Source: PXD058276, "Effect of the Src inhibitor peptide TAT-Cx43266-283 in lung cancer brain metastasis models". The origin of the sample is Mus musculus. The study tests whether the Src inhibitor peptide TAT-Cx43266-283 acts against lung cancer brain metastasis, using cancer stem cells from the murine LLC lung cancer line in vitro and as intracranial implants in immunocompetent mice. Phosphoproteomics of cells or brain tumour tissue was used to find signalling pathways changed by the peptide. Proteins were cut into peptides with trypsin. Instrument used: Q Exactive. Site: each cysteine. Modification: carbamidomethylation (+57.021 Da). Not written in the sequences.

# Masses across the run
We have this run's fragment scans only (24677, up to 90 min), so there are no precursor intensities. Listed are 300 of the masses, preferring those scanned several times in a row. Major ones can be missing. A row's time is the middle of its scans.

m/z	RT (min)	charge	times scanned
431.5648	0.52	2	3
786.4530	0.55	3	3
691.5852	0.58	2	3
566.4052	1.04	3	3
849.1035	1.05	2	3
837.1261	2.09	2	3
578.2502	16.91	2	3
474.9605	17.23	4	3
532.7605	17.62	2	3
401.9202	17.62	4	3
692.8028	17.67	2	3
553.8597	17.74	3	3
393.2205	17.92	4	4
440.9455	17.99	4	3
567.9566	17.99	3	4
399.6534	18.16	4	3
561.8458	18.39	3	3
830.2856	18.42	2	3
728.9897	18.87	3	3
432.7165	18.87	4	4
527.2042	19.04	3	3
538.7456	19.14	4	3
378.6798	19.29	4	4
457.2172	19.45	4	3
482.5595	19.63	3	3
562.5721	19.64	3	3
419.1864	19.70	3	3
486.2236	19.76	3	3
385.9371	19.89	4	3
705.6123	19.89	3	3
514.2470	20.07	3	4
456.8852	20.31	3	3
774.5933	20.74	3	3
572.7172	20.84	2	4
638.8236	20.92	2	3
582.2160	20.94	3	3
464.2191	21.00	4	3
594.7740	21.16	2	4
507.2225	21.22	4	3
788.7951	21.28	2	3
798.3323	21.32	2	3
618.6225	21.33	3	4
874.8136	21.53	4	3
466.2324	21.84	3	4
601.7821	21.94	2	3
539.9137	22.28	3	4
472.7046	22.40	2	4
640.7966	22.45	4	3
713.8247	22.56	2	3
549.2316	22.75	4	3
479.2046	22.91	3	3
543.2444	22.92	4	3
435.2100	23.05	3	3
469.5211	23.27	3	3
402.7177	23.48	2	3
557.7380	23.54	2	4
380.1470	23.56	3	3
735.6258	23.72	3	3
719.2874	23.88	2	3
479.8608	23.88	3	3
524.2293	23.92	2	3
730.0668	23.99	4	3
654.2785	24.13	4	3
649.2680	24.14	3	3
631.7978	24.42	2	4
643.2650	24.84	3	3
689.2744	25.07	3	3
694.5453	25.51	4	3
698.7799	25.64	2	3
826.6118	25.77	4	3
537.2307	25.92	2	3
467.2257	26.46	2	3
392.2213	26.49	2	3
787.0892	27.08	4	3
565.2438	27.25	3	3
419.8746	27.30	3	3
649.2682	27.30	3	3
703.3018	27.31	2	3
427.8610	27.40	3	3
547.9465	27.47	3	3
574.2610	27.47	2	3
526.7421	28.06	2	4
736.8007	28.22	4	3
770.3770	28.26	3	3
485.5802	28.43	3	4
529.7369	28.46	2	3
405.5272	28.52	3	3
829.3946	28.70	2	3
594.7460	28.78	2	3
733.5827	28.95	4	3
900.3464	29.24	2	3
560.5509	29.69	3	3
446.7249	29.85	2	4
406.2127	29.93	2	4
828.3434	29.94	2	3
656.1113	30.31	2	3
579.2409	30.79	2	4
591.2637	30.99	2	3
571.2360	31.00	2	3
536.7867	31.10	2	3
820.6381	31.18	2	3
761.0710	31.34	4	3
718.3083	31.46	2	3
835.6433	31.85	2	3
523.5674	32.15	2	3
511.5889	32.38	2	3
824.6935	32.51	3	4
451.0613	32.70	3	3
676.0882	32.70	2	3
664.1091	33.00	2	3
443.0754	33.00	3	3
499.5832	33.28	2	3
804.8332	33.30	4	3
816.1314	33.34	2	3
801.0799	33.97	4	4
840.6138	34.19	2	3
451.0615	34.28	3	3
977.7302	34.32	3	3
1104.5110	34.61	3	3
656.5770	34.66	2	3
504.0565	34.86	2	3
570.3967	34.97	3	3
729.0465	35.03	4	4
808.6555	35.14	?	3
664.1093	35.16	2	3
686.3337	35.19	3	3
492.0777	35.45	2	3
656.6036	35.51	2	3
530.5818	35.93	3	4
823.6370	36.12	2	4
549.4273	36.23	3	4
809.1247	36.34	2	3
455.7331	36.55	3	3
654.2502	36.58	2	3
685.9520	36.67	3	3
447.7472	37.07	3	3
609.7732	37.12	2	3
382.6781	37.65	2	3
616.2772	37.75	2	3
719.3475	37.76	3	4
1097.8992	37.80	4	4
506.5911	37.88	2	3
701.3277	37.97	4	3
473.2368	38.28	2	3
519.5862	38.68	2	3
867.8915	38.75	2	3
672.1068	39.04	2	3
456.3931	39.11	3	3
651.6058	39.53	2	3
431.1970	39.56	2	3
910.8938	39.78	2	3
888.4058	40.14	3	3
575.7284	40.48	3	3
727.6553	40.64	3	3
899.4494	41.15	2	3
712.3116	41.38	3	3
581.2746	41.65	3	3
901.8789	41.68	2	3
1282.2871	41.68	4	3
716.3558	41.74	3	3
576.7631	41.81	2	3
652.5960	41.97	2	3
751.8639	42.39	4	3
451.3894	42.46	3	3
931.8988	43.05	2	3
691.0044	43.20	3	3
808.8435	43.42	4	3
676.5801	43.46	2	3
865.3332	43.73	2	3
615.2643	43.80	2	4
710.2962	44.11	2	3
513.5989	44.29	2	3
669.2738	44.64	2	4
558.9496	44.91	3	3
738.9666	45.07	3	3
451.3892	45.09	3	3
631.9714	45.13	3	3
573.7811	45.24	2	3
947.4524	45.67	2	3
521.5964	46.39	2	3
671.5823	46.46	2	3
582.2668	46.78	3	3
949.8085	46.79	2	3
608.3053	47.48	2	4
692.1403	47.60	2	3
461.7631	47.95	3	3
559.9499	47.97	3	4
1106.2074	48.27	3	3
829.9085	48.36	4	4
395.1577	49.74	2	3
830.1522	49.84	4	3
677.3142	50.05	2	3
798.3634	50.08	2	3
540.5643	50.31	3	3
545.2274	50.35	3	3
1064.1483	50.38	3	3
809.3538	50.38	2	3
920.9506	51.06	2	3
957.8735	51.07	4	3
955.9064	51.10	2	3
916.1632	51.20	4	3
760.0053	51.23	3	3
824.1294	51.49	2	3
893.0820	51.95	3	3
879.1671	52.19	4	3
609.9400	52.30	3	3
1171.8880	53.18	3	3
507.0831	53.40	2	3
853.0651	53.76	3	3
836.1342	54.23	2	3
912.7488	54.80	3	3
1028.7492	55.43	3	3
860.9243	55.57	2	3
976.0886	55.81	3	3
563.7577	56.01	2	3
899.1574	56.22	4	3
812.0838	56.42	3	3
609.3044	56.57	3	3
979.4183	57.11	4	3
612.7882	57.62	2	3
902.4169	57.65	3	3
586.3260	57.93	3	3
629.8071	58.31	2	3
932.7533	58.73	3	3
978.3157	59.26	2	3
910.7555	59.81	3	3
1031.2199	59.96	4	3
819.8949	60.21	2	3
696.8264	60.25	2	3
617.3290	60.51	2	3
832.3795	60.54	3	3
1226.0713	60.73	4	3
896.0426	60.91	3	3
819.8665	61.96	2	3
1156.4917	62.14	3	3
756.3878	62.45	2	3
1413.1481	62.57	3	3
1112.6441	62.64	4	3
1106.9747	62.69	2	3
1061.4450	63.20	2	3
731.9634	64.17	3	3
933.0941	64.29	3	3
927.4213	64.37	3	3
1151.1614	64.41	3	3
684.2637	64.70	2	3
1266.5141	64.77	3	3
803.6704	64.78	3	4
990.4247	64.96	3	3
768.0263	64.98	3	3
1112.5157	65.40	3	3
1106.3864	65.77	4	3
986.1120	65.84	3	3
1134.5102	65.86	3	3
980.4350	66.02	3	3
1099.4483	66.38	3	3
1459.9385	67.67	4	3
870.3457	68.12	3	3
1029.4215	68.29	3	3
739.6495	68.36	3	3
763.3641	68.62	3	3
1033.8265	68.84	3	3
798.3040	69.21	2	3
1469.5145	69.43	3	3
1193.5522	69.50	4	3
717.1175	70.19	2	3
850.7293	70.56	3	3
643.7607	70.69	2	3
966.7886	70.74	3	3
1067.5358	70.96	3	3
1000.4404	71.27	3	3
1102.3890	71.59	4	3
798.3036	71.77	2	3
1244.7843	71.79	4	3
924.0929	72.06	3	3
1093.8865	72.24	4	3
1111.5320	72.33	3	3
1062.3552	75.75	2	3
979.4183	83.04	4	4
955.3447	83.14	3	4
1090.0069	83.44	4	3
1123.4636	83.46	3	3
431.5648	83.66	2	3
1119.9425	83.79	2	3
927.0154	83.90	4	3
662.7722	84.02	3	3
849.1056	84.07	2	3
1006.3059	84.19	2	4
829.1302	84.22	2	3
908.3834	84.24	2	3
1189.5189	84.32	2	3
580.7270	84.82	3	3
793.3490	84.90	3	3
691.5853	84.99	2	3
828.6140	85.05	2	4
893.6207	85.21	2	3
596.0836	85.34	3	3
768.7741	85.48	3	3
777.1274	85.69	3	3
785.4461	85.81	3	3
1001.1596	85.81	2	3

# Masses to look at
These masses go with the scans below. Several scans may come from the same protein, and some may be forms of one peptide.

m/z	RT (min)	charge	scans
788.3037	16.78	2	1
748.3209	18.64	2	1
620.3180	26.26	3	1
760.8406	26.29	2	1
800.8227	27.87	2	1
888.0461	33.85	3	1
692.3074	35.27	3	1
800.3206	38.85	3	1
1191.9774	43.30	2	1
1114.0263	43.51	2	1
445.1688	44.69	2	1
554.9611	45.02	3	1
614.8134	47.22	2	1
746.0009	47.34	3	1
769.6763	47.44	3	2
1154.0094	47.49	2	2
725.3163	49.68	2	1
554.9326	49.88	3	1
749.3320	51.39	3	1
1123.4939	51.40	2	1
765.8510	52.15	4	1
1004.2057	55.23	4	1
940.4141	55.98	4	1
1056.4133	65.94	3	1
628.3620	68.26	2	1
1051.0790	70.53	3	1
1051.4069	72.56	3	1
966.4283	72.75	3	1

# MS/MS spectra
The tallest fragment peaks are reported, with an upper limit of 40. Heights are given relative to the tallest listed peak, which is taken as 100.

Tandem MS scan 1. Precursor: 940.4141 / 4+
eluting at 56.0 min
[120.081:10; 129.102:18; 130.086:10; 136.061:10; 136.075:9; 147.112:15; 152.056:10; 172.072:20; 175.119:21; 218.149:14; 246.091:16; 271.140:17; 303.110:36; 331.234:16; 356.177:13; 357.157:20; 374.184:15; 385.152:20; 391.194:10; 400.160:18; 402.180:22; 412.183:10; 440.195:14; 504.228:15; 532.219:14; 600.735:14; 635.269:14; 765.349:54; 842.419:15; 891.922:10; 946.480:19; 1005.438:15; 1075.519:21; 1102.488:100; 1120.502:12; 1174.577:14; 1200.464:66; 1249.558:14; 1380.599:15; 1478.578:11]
Candidate peptides:
- NGGS[+79.9663]FEDDLSLGAEANHLHEPDAQVENCNNILAK, very low
- NGGSFEDDLS[+79.9663]LGAEANHLHEPDAQVENCNNILAK, very low
Localization is not certain.
From: Protein ITPRID2 (Itprid2, Q922B9), if the peptide is right
Marked peaks (top candidate):
1075.519: y9
172.072: b2
946.480: y8
129.102: y1-18
331.234: y3
147.112: y1
218.149: y2
1174.577: y10
120.081: imm(F)
130.086: y1-17

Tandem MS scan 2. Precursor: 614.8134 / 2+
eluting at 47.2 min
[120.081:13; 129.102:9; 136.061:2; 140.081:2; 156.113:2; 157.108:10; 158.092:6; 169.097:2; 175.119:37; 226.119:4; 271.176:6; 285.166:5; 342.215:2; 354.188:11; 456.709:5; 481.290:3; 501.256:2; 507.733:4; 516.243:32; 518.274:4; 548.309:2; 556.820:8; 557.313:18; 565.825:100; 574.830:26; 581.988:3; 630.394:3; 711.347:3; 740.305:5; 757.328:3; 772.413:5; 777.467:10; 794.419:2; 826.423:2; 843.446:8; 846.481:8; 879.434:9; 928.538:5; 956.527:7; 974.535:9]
Candidate peptides:
- RQS[+79.9663]FASLALR, high
From: 480-kDa ankyrinG (Ank3, W6PPR4)
Marked peaks:
565.825: prec-98^2
175.119: y1
120.081: imm(F)
354.188: b3-98
157.108: y1-18
777.467: y7
974.535: y9-98
846.481: y8-98
843.446: b8-98
956.527: b9-98
158.092: y1-17
271.176: y2-17
285.166: b2
772.413: b7-98
630.394: y6
501.256: b4-98
342.215: y3-17

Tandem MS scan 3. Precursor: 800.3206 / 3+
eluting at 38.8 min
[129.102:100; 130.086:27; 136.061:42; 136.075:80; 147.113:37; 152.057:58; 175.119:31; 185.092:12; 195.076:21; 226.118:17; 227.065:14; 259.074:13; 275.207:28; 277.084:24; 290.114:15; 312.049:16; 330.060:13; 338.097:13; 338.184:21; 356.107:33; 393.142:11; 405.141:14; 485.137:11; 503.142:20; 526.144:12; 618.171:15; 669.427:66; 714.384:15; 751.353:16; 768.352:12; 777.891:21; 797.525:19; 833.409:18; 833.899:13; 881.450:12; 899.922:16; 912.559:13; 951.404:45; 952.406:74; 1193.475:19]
Candidate peptides:
- [-17.0265]-QDEM[+15.9949]DES[+79.9663]DDDLDDKPSPIKK, high
From: Arf-GAP with SH3 domain, ANK repeat and PH domain-containing protein 1 (Asap1, Q9QWY8)
Marked peaks:
129.102: y1-18
669.427: y6
147.113: y1
356.107: b3
275.207: y2
130.086: y1-17
777.891: y14-98^2
503.142: b4
797.525: y7
899.922: y16-98^2
618.171: b5
227.065: b2
338.097: b3-18
912.559: y8
485.137: b4-18

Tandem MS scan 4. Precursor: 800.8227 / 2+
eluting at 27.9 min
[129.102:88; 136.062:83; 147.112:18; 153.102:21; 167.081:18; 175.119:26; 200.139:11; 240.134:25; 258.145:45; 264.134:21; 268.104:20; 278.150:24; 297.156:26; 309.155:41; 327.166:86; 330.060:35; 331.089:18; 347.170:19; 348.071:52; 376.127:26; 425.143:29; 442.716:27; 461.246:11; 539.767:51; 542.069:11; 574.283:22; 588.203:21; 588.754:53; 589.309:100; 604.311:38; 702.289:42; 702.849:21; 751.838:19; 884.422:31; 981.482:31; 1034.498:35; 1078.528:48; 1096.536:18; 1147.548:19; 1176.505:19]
Candidate peptides:
- KES[+79.9663]PPT[+79.9663]PDQGAASR, high
From: Serine/threonine-protein kinase PAK 5 (Pak5, Q8C015)
Marked peaks:
589.309: y6
327.166: b3-98
588.754: y11^2
539.767: y11-98^2
1078.528: y11-98
258.145: b2
702.289: b6-98
884.422: y9-98
981.482: y10-98
425.143: b3
442.716: y9-98^2
376.127: internal PPT[+79.9663]
175.119: y1
240.134: b2-18
588.203: internal PPT[+79.9663]PD
751.838: prec-98^2
1176.505: y11
461.246: y5

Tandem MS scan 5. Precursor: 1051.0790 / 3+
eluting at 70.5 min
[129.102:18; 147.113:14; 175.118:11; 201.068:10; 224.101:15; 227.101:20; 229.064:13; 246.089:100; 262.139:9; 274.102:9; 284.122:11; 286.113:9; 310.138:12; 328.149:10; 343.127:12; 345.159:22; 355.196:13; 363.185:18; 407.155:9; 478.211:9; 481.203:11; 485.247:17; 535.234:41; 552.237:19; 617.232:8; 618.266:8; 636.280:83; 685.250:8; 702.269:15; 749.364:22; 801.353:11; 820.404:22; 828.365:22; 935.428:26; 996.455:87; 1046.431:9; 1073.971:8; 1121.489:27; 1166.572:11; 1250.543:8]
Candidate peptides:
- MNVPETMNEVLDMS[+79.9663]DDEGEDAITGDTDK, fairly high
- MNVPET[+79.9663]MNEVLDMSDDEGEDAITGDTDK, very low
Localization is not certain.
From: a variant or close relative of 480-kDa ankyrinG (Ank3, W6PPR4)
Marked peaks (top candidate):
246.089: b2
636.280: y6
535.234: y5
1121.489: y11
935.428: y9
820.404: y8
749.364: y7
345.159: b3
227.101: internal PE
552.237: y11-18^2
363.185: y3
129.102: y1-18
702.269: internal PETMNE
147.113: y1
229.064: b2-17
310.138: internal PET-18
328.149: internal PET
1046.431: b9
478.211: y4
262.139: y2
274.102: internal TGD
1250.543: y12
618.266: y6-18

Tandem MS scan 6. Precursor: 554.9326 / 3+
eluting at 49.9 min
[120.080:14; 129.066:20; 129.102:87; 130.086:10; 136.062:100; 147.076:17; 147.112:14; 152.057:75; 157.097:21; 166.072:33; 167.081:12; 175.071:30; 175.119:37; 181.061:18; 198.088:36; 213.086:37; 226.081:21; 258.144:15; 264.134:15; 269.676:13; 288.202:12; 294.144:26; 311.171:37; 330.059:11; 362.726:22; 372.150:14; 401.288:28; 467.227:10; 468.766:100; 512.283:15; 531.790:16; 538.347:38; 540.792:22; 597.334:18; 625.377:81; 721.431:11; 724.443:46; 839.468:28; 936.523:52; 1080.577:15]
Candidate peptides:
- SSS[+79.9663]QLGSPDVSHLIR, medium
- SS[+79.9663]SQLGSPDVSHLIR, very low
- S[+79.9663]SSQLGSPDVSHLIR, very low
Localization is not certain.
From: Protein TANC2 (Tanc2, A2A690)
Marked peaks (top candidate):
468.766: y8^2
625.377: y5
936.523: y8
724.443: y6
538.347: y4
175.119: y1
213.086: internal PD
175.071: b2
839.468: y7
401.288: y3
540.792: y10^2
362.726: y6^2
597.334: y11^2
147.076: a2
531.790: y10-18^2
512.283: y9^2
1080.577: y10
258.144: internal LGS
372.150: b4-98
269.676: y4^2
288.202: y2

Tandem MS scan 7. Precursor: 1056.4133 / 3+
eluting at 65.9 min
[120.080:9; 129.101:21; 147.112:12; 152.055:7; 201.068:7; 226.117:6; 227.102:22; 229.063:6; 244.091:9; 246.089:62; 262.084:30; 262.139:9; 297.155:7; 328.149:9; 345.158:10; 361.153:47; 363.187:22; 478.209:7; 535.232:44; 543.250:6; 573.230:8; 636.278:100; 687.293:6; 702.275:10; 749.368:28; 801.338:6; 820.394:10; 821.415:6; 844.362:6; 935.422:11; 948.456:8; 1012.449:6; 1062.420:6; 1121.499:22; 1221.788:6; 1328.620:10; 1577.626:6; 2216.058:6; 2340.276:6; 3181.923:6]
Compared with scan 5, the neutral mass is about 16.00 Da heavier. The peaks in common include scan 5's y3, y4, y5, y6, y7, y8, y9 and y11. Shifted by that mass: that scan's b9 to 1062.420.
Candidate peptides:
- MNVPETM[+15.9949]NEVLDMS[+79.9663]DDEGEDAITGDTDK, low
- M[+15.9949]NVPETMNEVLDMS[+79.9663]DDEGEDAITGDTDK, very low
Localization is not certain.
From: a variant or close relative of 480-kDa ankyrinG (Ank3, W6PPR4)
Marked peaks (top candidate):
636.278: y6
246.089: b2
535.232: y5
262.084: internal M[+15.9949]N
749.368: y7
363.187: y3
1121.499: y11
227.102: internal PE
129.101: y1-18
147.112: y1
935.422: y9
820.394: y8
345.158: b3
262.139: y2
328.149: internal PET
244.091: internal NE
478.209: y4
229.063: b2-17
1062.420: b9
801.338: b7-18

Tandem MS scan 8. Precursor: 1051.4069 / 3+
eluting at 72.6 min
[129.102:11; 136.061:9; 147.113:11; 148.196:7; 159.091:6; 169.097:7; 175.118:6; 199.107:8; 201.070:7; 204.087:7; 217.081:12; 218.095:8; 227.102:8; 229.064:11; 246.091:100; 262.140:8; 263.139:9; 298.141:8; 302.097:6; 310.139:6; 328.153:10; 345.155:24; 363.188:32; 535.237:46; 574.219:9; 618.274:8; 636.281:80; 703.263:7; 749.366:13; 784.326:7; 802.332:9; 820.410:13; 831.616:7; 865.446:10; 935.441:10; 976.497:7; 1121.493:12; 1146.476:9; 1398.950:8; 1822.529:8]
Compared with scan 5, this peptide measures about 0.98 Da heavier. Recurring here: scan 5's y2, y3, y5, y6, y7, y8, y9 and y11.
Candidate peptides:
- MNVPET[+79.9663]MN[+0.9840]EVLDMSDDEGEDAITGDTDK, medium
- MNVPETMNEVLDMS[+79.9663]DDEGEDAITGDTDK isolated at M+1, very low
From: a variant or close relative of 480-kDa ankyrinG (Ank3, W6PPR4)
Marked peaks (top candidate):
246.091: b2
636.281: y6
535.237: y5
363.188: y3
345.155: b3
749.366: y7
820.410: y8
217.081: internal DT
1121.493: y11
147.113: y1
229.064: b2-17
129.102: y1-18
935.441: y9
218.095: a2
262.140: y2
618.274: y6-18
199.107: internal PE-28
227.102: internal PE
784.326: y15^2
302.097: internal DEG

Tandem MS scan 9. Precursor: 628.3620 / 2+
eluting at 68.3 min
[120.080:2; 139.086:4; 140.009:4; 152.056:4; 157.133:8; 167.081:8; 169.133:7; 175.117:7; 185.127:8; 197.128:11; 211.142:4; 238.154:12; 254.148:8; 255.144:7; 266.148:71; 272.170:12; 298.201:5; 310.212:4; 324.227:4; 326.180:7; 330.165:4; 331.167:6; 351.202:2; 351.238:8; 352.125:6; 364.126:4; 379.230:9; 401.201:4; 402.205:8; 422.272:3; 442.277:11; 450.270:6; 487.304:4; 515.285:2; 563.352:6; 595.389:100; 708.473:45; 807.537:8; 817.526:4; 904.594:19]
Candidate peptides:
- ALS[+79.9663]PVIPIIPR, high
From: Histone-lysine N-methyltransferase 2D (Kmt2d, Q6PDK2)
Marked peaks:
595.389: y5
708.473: y6
904.594: y8
272.170: y2
197.128: internal PV
185.127: b2
807.537: y7
157.133: a2
254.148: b3-98
255.144: y2-17
169.133: internal PV-28
175.117: y1
352.125: b3
450.270: b5-98
563.352: b6-98
298.201: y5^2
310.212: internal PVI
487.304: y9-98^2
364.126: internal S[+79.9663]PV
211.142: internal IP
324.227: internal IPI
351.202: b4-98

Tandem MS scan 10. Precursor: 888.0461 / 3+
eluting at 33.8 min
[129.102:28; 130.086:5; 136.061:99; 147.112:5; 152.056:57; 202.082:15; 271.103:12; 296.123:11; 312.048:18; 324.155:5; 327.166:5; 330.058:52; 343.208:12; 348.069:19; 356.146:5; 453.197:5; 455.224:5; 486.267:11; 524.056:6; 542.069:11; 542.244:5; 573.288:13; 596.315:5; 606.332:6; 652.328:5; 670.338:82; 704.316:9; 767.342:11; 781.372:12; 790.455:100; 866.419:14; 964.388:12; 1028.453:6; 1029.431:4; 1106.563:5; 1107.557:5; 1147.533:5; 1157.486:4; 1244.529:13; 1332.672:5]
Candidate peptides:
- SNS[+79.9663]PENRVPTQQSEDDQPPEEAK, fairly high
From: 480-kDa ankyrinG (Ank3, W6PPR4)
Marked peaks:
670.338: y6
129.102: y1-18
202.082: b2
866.419: b8-98
573.288: y5
1244.529: y11
271.103: b3-98
781.372: y7-17
964.388: b8
767.342: b7-98
1028.453: y9
453.197: internal PPEE
324.155: internal PPE
147.112: y1
652.328: y6-18
327.166: internal PTQ
356.146: internal PEE
130.086: y1-17
455.224: internal PTQQ
1147.533: y20^2
596.315: internal PENRV
1157.486: y10

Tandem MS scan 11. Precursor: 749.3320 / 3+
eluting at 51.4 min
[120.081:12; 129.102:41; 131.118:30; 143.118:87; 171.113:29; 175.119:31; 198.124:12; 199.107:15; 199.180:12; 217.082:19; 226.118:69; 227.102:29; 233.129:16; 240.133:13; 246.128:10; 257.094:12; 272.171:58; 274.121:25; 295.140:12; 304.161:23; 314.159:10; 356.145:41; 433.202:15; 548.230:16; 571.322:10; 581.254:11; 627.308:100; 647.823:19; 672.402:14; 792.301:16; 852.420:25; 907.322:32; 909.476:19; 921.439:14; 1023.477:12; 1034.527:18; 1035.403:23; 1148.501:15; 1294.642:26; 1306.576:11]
Candidate peptides:
- LCPQPEEPYLS[+79.9663]PQPEEPR, fairly high
From: Histone-lysine N-methyltransferase 2D (Kmt2d, Q6PDK2)
Marked peaks:
627.308: y5
272.171: y2
356.145: internal PEE
175.119: y1
1294.642: y11-98
274.121: b2
852.420: y7
647.823: y11-98^2
1034.527: y9-98
921.439: y8-98
581.254: internal PQPEE
246.128: a2
314.159: y5^2

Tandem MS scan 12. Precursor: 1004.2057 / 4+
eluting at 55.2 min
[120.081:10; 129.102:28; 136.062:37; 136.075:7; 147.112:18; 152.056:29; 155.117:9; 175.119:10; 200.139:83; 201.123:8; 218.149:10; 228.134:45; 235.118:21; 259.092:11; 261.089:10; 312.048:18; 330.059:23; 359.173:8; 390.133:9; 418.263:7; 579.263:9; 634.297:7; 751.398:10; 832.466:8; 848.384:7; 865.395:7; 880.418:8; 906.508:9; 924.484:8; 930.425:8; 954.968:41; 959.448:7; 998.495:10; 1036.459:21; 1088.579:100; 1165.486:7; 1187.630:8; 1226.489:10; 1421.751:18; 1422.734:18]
Candidate peptides:
- NIMTQQKDS[+79.9663]FEMEEVQSTEGEAPHVPATCQLSLAK, medium
- NIMT[+79.9663]QQKDSFEMEEVQSTEGEAPHVPATCQLSLAK, very low
- NIMTQQKDSFEMEEVQS[+79.9663]TEGEAPHVPATCQLSLAK, very low
Localization is not certain.
From: Protein ITPRID2 (Itprid2, Q922B9)
Marked peaks (top candidate):
1088.579: y10
200.139: a2
228.134: b2
954.968: y18^2
129.102: y1-18
235.118: internal PH
147.112: y1
1421.751: y13
259.092: internal EE
998.495: y19^2
120.081: imm(F)
218.149: y2
261.089: internal EM
390.133: internal EME
1187.630: y11
201.123: y2-17
359.173: b3
959.448: b8
418.263: y4

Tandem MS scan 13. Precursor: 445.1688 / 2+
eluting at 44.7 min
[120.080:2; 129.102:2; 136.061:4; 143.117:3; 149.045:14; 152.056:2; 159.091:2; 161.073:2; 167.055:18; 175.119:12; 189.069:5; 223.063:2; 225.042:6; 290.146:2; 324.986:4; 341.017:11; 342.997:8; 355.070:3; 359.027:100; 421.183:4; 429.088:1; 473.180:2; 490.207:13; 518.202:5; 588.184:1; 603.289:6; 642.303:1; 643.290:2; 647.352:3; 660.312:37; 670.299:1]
Candidate peptides:
- MGLS[+79.9663]MDR, high
From: Heterogeneous nuclear ribonucleoprotein M (Hnrnpm, Q9D0E1) (or a close relative)
Marked peaks:
660.312: y6-98
490.207: y4-98
175.119: y1
603.289: y5-98
189.069: b2
421.183: y3
290.146: y2
161.073: a2
588.184: y4

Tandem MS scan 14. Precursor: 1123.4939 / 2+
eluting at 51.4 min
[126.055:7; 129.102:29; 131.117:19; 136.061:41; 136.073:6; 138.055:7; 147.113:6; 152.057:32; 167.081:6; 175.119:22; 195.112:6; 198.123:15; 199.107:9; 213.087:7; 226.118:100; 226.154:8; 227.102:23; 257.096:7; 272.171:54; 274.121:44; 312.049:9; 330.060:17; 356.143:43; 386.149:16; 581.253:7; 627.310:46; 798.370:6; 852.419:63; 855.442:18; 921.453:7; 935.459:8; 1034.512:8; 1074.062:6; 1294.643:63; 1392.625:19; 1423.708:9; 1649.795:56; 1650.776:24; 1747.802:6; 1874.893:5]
Same neutral mass as scan 11, at another charge and at about the same time. Shared peaks include scan 11's b2, y1, y2, y5 and y7.
Candidate peptides:
- LCPQPEEPYLS[+79.9663]PQPEEPR, high
From: Histone-lysine N-methyltransferase 2D (Kmt2d, Q6PDK2)
Marked peaks:
226.118: internal PQ
1294.643: y11-98
852.419: y7
272.171: y2
627.310: y5
274.121: b2
356.143: internal PEE
227.102: internal PE
175.119: y1
1392.625: y11
386.149: internal CPQ
198.123: internal PQ-28
199.107: internal PE-28
581.253: internal PQPEE
136.073: imm(Y)
1747.802: b15-98
1874.893: y16-98

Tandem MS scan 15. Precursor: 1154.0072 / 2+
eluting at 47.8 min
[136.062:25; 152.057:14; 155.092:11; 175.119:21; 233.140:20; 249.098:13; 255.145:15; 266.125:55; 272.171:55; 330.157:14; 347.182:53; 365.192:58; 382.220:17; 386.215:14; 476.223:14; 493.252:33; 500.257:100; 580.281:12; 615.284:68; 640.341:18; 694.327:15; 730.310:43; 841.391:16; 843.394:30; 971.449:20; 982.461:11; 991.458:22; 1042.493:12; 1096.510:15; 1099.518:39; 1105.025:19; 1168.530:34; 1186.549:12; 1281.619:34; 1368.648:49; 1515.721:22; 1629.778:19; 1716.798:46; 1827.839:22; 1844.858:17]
Candidate peptides:
- NLHQSNFSLS[+79.9663]GAQIDDNNPR, fairly high
- NLHQSNFS[+79.9663]LSGAQIDDNNPR, very low
Localization is not certain.
From: Dihydropyrimidinase-related protein 1 (Crmp1, P97427)
Marked peaks (top candidate):
500.257: y4
615.284: y5
365.192: b3
266.125: internal HQ
272.171: y2
347.182: b3-18
1368.648: y13-98
1716.798: y16-98
730.310: y6
1099.518: y10
1168.530: y11-98
1281.619: y12-98
493.252: b4
843.394: y7
1515.721: y14-98
991.458: y18-98^2
175.119: y1
971.449: y8
1105.025: prec-98^2
1844.858: y17-98
841.391: b7
694.327: b6
255.145: y2-17
386.215: y3
476.223: b4-17
1042.493: y9
580.281: b5

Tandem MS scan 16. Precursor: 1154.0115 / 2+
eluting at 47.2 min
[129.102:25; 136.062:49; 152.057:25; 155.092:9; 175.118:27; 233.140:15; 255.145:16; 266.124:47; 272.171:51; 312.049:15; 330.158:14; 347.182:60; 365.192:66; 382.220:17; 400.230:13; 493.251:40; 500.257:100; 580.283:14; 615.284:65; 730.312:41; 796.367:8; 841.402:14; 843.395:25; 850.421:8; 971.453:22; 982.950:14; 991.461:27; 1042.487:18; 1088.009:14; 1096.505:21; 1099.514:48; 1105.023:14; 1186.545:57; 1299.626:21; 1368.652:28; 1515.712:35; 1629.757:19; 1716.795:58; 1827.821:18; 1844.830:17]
Same precursor as scan 15. A modification may sit on another residue here, which would move the fragments between the two sites. The peaks in common include scan 15's y2, y4, y5, y6, y7, y8, y9 and y10.
Candidate peptides:
- NLHQSNFS[+79.9663]LSGAQIDDNNPR, high
From: Dihydropyrimidinase-related protein 1 (Crmp1, P97427)
Marked peaks:
500.257: y4
365.192: b3
615.284: y5
347.182: b3-18
1716.795: y16-98
1186.545: y11
272.171: y2
1099.514: y10
266.124: internal HQ
730.312: y6
493.251: b4
1515.712: y14-98
1368.652: y13-98
991.461: y18-98^2
175.118: y1
843.395: y7
971.453: y8
1299.626: y12
1629.757: y15-98
1042.487: y9
255.145: y2-17
580.283: b5
841.402: b7
1105.023: prec-98^2

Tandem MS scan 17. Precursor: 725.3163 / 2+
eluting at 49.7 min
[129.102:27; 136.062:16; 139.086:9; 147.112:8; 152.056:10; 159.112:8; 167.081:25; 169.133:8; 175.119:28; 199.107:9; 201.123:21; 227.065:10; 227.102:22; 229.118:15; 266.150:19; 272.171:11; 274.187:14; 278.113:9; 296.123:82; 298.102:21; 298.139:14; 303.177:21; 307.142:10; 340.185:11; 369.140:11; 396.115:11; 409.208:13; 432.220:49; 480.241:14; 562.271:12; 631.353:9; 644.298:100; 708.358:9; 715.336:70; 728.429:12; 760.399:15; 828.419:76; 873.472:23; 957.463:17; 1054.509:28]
Candidate peptides:
- DLS[+79.9663]PELAPDEGAR, high
From: Bromo adjacent homology domain-containing 1 protein (Bahd1, Q497V6)
Marked peaks:
644.298: y6
828.419: y8
715.336: y7
432.220: y4
1054.509: y10
175.119: y1
227.102: internal PE
303.177: y3
201.123: a2
957.463: y9
229.118: b2
298.139: b3-98
562.271: y11-98^2
340.185: internal PEL
396.115: b3
199.107: internal PE-28
708.358: b7-98

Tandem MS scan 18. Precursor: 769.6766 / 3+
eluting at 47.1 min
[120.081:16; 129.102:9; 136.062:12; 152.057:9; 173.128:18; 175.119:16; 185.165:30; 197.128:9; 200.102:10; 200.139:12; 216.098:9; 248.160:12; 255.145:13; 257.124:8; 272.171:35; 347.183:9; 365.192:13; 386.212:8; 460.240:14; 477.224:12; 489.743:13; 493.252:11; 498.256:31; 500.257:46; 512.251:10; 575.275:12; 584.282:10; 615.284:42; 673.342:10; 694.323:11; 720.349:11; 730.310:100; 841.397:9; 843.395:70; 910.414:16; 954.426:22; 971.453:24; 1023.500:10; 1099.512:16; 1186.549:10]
The same neutral mass as scan 16, in a different charge state and at about the same time. The peaks in common include that scan's y2, y4, y5, y6, y7, y8, y10 and y11.
Candidate peptides:
- NLHQSNFS[+79.9663]LSGAQIDDNNPR, fairly high
From: Dihydropyrimidinase-related protein 1 (Crmp1, P97427)
Marked peaks:
730.310: y6
843.395: y7
500.257: y4
615.284: y5
272.171: y2
971.453: y8
954.426: y8-17
175.119: y1
1099.512: y10
910.414: b8-98
120.081: imm(F)
365.192: b3
255.145: y2-17
477.224: y8-18^2
200.139: a2
493.252: b4
694.323: b6
584.282: b11-98^2
200.102: internal AQ
1186.549: y11
1023.500: b9-98
512.251: b9-98^2
216.098: internal QS
841.397: b7
347.183: b3-18
257.124: internal GAQ
386.212: y3

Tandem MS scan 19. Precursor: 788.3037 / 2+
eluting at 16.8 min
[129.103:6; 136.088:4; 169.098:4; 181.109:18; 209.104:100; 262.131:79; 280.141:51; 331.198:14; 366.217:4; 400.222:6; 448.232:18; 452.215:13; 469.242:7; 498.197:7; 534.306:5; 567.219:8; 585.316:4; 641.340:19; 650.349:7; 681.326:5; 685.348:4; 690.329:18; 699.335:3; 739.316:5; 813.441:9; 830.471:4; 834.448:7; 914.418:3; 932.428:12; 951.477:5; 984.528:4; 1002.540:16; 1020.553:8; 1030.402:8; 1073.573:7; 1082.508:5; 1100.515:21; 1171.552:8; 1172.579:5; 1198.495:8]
Candidate peptides:
- HAAPAPS[+79.9663]AKS[+79.9663]S[+79.9663]PSK, fairly high
From: Dihydropyrimidinase-related protein 1 (Crmp1, P97427)
Marked peaks:
209.104: b2
262.131: b3-18
280.141: b3
181.109: a2
448.232: b5
331.198: y3
813.441: b9-98
567.219: y5-98
1030.402: y9-98
1198.495: y11-98
498.197: y4
400.222: y4-98
129.103: y1-18
739.316: prec-98^2
685.348: b8-98
169.098: internal AP

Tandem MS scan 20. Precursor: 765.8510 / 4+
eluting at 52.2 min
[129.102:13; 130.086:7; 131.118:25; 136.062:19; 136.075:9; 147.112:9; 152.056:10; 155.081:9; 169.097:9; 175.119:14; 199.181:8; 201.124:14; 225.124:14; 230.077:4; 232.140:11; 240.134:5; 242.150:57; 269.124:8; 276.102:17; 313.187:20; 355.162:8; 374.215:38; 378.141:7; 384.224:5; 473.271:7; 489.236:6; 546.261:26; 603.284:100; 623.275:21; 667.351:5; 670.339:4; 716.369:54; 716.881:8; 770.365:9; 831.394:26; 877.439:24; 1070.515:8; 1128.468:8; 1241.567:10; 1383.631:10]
Candidate peptides:
- LQAALDNEAGGRPAMEPGNGS[+79.9663]LDLGGDAAGR, fairly high
From: Heterogeneous nuclear ribonucleoprotein U (Hnrnpu, Q8VEK3)
Marked peaks:
603.284: y7
242.150: b2
716.369: y8
374.215: y4
831.394: y9
546.261: y6
313.187: b3
225.124: b2-17
175.119: y1
232.140: y2
169.097: internal PA
155.081: internal PG
269.124: internal PGN
1070.515: y12-98
489.236: y5
384.224: b4
230.077: internal DN

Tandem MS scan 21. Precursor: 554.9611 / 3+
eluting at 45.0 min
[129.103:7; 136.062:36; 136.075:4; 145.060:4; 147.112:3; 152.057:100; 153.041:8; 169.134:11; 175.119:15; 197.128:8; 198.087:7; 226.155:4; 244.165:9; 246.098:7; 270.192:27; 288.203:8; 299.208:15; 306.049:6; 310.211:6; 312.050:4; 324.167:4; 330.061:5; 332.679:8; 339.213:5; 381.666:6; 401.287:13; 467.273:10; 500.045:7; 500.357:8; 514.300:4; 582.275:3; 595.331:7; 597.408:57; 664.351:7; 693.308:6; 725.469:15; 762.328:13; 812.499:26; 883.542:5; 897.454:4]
Candidate peptides:
- RLS[+79.9663]QQSASGAPVLLR, high
From: Persulfide dioxygenase ETHE1, mitochondrial (Ethe1, Q9DCM0)
Marked peaks:
597.408: y5
270.192: b2
812.499: y8
299.208: y5^2
725.469: y7
175.119: y1
762.328: b6-18
401.287: y3
169.134: internal PV-28
467.273: b4-98
288.203: y2
500.357: y4
197.128: internal PV
595.331: b5-98
693.308: b5
381.666: b6-18^2
310.211: internal PVL
339.213: b3-98
883.542: y9
145.060: internal SG
897.454: b9-98

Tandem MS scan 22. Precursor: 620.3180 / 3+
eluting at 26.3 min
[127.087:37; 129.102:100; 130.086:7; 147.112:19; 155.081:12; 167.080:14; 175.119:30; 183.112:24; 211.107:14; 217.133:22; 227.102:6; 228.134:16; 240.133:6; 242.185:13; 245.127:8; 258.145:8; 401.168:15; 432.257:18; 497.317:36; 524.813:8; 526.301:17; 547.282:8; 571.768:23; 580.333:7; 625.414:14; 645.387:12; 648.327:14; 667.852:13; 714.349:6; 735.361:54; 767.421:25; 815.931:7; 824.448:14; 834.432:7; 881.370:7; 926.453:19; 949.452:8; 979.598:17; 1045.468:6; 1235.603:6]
Candidate peptides:
- LNDELQS[+79.9663]PEKKPRPK, high
From: 480-kDa ankyrinG (Ank3, W6PPR4)
Marked peaks:
129.102: y1-18
497.317: y4
767.421: y13-98^2
147.112: y1
979.598: y8
228.134: b2
625.414: y5
824.448: y14-98^2
211.107: b2-17
645.387: y11-98^2
524.813: y9-98^2
130.086: y1-17

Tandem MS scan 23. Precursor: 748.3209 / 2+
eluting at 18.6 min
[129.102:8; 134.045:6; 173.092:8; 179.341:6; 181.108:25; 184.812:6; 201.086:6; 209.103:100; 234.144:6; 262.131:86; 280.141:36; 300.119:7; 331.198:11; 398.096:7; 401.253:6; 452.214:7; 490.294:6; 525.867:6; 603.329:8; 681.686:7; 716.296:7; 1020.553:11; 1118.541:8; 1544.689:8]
Candidate peptides:
- HAAPAPS[+79.9663]AKSS[+79.9663]PSK, low
- HAAPAPSAKS[+79.9663]S[+79.9663]PSK, very low
- HAAPAPS[+79.9663]AKS[+79.9663]SPSK, very low
Localization is not certain.
From: Dihydropyrimidinase-related protein 1 (Crmp1, P97427)
Marked peaks (top candidate):
209.103: b2
262.131: b3-18
280.141: b3
181.108: a2
331.198: y3
129.102: y1-18
1118.541: y11-98
234.144: y2

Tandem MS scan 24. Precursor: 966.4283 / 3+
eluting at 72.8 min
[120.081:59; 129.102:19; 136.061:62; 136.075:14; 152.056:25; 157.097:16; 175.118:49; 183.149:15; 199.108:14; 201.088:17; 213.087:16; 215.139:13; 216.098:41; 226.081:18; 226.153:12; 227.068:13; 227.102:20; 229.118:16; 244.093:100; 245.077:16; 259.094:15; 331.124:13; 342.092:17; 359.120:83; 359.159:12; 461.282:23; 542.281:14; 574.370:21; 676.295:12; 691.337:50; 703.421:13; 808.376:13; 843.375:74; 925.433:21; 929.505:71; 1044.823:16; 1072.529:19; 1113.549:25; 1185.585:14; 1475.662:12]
Candidate peptides:
- NEDLAELLNGMDEELDS[+79.9663]PEELGTKR, fairly high
From: 480-kDa ankyrinG (Ank3, W6PPR4)
Marked peaks:
244.093: b2
359.120: b3
929.505: y8
175.118: y1
216.098: a2
1113.549: y10-98
461.282: y4
574.370: y5
227.102: internal PE
226.081: b2-18
201.088: internal AE
342.092: b3-17
229.118: internal DL
245.077: internal ED
259.094: internal EE
199.108: internal PE-28
331.124: a3
227.068: b2-17

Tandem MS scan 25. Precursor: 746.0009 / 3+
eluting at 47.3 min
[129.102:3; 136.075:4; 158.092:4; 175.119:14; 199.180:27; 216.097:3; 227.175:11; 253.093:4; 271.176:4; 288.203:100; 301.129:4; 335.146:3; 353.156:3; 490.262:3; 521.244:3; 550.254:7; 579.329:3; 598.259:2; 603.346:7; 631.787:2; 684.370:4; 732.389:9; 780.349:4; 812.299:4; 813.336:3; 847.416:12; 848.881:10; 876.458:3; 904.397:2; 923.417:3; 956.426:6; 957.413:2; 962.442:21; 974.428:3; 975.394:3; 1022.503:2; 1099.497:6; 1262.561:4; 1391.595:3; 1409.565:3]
Candidate peptides:
- LLSQHS[+79.9663]VEYHDDELSDLR, high
From: 480-kDa ankyrinG (Ank3, W6PPR4)
Marked peaks:
288.203: y2
199.180: a2
962.442: y8
175.119: y1
847.416: y7
227.175: b2
848.881: y14-98^2
732.389: y6
550.254: y9^2
603.346: y5
956.426: b8-18
1099.497: y9
271.176: y2-17
780.349: y13-98^2
253.093: internal HD
1262.561: y10
158.092: y1-17
301.129: internal YH
136.075: imm(Y)
490.262: y4
335.146: internal SQH-18
216.097: internal SQ
353.156: internal SQH
876.458: b8-98
974.428: b8
1391.595: y11
579.329: b5
631.787: y10^2
957.413: b8-17

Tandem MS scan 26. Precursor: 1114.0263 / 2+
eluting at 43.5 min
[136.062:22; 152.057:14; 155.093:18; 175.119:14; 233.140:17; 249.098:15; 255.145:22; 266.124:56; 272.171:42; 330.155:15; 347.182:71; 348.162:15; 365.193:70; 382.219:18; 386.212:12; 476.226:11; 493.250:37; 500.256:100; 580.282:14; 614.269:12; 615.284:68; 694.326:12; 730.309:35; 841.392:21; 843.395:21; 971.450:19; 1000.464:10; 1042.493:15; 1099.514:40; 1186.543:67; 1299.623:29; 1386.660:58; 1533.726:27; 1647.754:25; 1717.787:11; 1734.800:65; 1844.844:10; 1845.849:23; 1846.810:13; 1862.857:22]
Against scan 15, this peptide measures about 79.96 Da lighter. The peaks in common include scan 15's y3, y4, y5, y6, y7, y8, y9 and y10.
Candidate peptides:
- NLHQSNFSLSGAQIDDNNPR, high
From: Dihydropyrimidinase-related protein 1 (Crmp1, P97427)
Marked peaks:
500.256: y4
347.182: b3-18
365.193: b3
615.284: y5
1186.543: y11
1734.800: y16
1386.660: y13
266.124: internal HQ
272.171: y2
1099.514: y10
493.250: b4
730.309: y6
1299.623: y12
1533.726: y14
1647.754: y15
1845.849: y17-17
1862.857: y17
255.145: y2-17
841.392: b7
843.395: y7
971.450: y8
348.162: b3-17
1042.493: y9
175.119: y1
580.282: b5
386.212: y3
694.326: b6
476.226: b4-17
1717.787: y16-17
1000.464: y18^2
1844.844: y17-18

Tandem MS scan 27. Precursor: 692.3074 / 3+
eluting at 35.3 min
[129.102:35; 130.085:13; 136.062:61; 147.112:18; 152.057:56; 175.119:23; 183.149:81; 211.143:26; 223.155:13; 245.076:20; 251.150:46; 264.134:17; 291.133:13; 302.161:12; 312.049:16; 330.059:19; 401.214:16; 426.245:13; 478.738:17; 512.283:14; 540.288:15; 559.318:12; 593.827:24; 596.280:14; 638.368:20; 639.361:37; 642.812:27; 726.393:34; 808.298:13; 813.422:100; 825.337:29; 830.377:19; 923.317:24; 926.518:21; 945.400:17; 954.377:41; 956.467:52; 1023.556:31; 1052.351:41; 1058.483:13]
Candidate peptides:
- HLS[+79.9663]STSDDEPLSSVNHAAK, very low
- HLSS[+79.9663]TSDDEPLSSVNHAAK, very low
- HLSSTS[+79.9663]DDEPLSSVNHAAK, very low
- HLSST[+79.9663]SDDEPLSSVNHAAK, very low
Localization is not certain.
From: Cap-specific mRNA (nucleoside-2'-O-)-methyltransferase 1 (Cmtr1, Q9DBC3)
Marked peaks (top candidate):
813.422: y8
183.149: internal PL-28
251.150: b2
954.377: b9-98
1052.351: b9
639.361: y6
129.102: y1-18
726.393: y7
1023.556: y10
825.337: b15^2
211.143: internal PL
923.317: b8
926.518: y9
245.076: internal DE
147.112: y1
540.288: y5
512.283: y10^2
223.155: a2
130.085: y1-17
808.298: b7
426.245: y4

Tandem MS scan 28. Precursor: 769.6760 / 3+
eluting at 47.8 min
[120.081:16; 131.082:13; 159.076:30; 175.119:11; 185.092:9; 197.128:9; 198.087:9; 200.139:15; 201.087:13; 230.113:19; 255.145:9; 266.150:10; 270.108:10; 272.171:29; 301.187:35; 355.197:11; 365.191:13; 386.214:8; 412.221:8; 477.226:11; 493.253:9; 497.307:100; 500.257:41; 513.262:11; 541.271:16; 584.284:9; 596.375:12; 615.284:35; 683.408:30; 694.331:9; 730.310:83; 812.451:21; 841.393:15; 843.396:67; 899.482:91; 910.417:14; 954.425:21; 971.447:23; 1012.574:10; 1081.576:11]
The same precursor as scan 18. A modification may sit on another residue here, which would move the fragments between the two sites. Shared peaks include scan 18's y1, y2, y3, y4, y5, y6, y7 and y8.
Candidate peptides:
- NLHQSNFSLS[+79.9663]GAQIDDNNPR, low
- NLHQSNFS[+79.9663]LSGAQIDDNNPR, low
Localization is not certain.
From: Dihydropyrimidinase-related protein 1 (Crmp1, P97427)
Marked peaks (top candidate):
730.310: y6
843.396: y7
500.257: y4
615.284: y5
272.171: y2
971.447: y8
954.425: y8-17
120.081: imm(F)
200.139: a2
841.393: b7
910.417: b8-18
365.191: b3
175.119: y1
477.226: y8-18^2
694.331: b6
255.145: y2-17
584.284: b11-98^2
493.253: b4
386.214: y3

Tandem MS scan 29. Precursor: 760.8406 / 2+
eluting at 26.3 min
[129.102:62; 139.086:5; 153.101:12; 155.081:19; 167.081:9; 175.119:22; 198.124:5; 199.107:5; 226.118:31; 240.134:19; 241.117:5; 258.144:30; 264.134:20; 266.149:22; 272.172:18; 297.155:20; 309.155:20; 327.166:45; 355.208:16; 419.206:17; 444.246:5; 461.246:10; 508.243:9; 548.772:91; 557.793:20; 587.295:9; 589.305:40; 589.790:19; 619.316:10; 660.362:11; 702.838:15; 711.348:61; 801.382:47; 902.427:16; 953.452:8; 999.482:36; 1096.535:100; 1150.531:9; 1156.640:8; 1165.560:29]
Against scan 4, the neutral mass is about 79.96 Da lighter. The peaks in common include scan 4's b2, y1, y5 and y6. Shifted by that mass, divided by the ion's charge: scan 4's y11 to 1096.535, y11^2 to 548.772.
Candidate peptides:
- KES[+79.9663]PPTPDQGAASR, high
From: Serine/threonine-protein kinase PAK 5 (Pak5, Q8C015)
Marked peaks:
1096.535: y11
548.772: y11^2
801.382: y8
327.166: b3-98
589.305: y6
999.482: y10
258.144: b2
1165.560: y12-98
175.119: y1
240.134: b2-18
902.427: y9
461.246: y5
199.107: internal PT
241.117: b2-17

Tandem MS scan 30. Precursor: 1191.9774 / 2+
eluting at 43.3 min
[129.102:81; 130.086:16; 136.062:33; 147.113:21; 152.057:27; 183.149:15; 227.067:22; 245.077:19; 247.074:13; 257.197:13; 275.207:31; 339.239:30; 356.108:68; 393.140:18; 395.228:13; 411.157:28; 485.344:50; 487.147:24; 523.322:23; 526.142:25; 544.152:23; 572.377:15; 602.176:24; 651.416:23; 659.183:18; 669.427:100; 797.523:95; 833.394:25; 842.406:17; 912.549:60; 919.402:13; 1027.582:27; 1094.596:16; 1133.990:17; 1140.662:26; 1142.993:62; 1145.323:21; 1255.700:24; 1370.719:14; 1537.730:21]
Relative to scan 3, this peptide measures about 16.00 Da lighter. The peaks in common include scan 3's b2, b3, y1, y2, y6, y7 and y8. Moved by the same mass: that scan's b4 to 487.147, b5 to 602.176.
Candidate peptides:
- [-17.0265]-QDEMDES[+79.9663]DDDLDDKPSPIKK, high
From: Arf-GAP with SH3 domain, ANK repeat and PH domain-containing protein 1 (Asap1, Q9QWY8)
Marked peaks:
669.427: y6
797.523: y7
129.102: y1-18
356.108: b3
1142.993: prec-98^2
912.549: y8
485.344: y4
275.207: y2
339.239: internal PIK
1027.582: y9
1140.662: y10
487.147: b4
602.176: b5
523.322: internal PSPIK
651.416: y6-18
227.067: b2
147.113: y1
1145.323: b10-98
245.077: internal DE
842.406: y15-98^2
130.086: y1-17
572.377: y5
1370.719: y12
257.197: y2-18
395.228: internal PSPI
247.074: internal MD

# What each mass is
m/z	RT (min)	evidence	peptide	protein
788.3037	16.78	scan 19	HAAPAPS[+79.9663]AKS[+79.9663]S[+79.9663]PSK	Crmp1
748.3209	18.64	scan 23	HAAPAPS[+79.9663]AKSS[+79.9663]PSK (site uncertain)	Crmp1
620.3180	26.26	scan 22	LNDELQS[+79.9663]PEKKPRPK	Ank3
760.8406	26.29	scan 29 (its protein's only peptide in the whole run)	KES[+79.9663]PPTPDQGAASR	Pak5 (rests on one peptide)
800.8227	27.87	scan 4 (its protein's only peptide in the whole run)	KES[+79.9663]PPT[+79.9663]PDQGAASR	Pak5 (rests on one peptide)
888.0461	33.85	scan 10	SNS[+79.9663]PENRVPTQQSEDDQPPEEAK	Ank3
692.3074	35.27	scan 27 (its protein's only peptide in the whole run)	HLS[+79.9663]STSDDEPLSSVNHAAK (site uncertain)	Cmtr1 (rests on one peptide)
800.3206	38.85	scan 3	[-17.0265]-QDEM[+15.9949]DES[+79.9663]DDDLDDKPSPIKK	Asap1
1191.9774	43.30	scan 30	[-17.0265]-QDEMDES[+79.9663]DDDLDDKPSPIKK	Asap1
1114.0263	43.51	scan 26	NLHQSNFSLSGAQIDDNNPR	Crmp1
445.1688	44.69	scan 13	MGLS[+79.9663]MDR	Hnrnpm (or a close relative)
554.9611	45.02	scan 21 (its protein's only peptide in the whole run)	RLS[+79.9663]QQSASGAPVLLR	Ethe1 (rests on one peptide)
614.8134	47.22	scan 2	RQS[+79.9663]FASLALR	Ank3
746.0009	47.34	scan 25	LLSQHS[+79.9663]VEYHDDELSDLR	Ank3
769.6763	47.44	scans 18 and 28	NLHQSNFS[+79.9663]LSGAQIDDNNPR	Crmp1
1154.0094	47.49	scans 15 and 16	NLHQSNFS[+79.9663]LSGAQIDDNNPR	Crmp1
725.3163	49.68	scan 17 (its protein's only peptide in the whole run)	DLS[+79.9663]PELAPDEGAR	Bahd1 (rests on one peptide)
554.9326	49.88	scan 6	SSS[+79.9663]QLGSPDVSHLIR (site uncertain)	Tanc2
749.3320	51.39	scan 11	LCPQPEEPYLS[+79.9663]PQPEEPR	Kmt2d
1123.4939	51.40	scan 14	LCPQPEEPYLS[+79.9663]PQPEEPR	Kmt2d
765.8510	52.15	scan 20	LQAALDNEAGGRPAMEPGNGS[+79.9663]LDLGGDAAGR	Hnrnpu
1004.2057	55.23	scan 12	NIMTQQKDS[+79.9663]FEMEEVQSTEGEAPHVPATCQLSLAK (site uncertain)	Itprid2
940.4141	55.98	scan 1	NGGS[+79.9663]FEDDLSLGAEANHLHEPDAQVENCNNILAK (only a guess)	Itprid2, if the peptide is right
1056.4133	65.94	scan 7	MNVPETM[+15.9949]NEVLDMS[+79.9663]DDEGEDAITGDTDK (site uncertain)	a variant or close relative of Ank3
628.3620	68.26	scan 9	ALS[+79.9663]PVIPIIPR	Kmt2d
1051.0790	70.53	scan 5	MNVPETMNEVLDMS[+79.9663]DDEGEDAITGDTDK (site uncertain)	a variant or close relative of Ank3
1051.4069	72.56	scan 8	MNVPET[+79.9663]MN[+0.9840]EVLDMSDDEGEDAITGDTDK (modification uncertain)	a variant or close relative of Ank3
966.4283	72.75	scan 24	NEDLAELLNGMDEELDS[+79.9663]PEELGTKR	Ank3

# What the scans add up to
- Scans 2, 5, 7, 8, 10, 22, 24 and 25: 6 peptides of 480-kDa ankyrinG (Ank3, W6PPR4) or of its close relatives.
- Scans 9, 11 and 14: 2 peptides of Histone-lysine N-methyltransferase 2D (Kmt2d, Q6PDK2). These scans cover residues 717-734 and 4787-4797 of its 5588 residues.
- Scans 15, 16, 18, 19, 23, 26 and 28: 2 peptides of Dihydropyrimidinase-related protein 1 (Crmp1, P97427). These scans cover residues 512-525 and 533-552 of its 572 residues.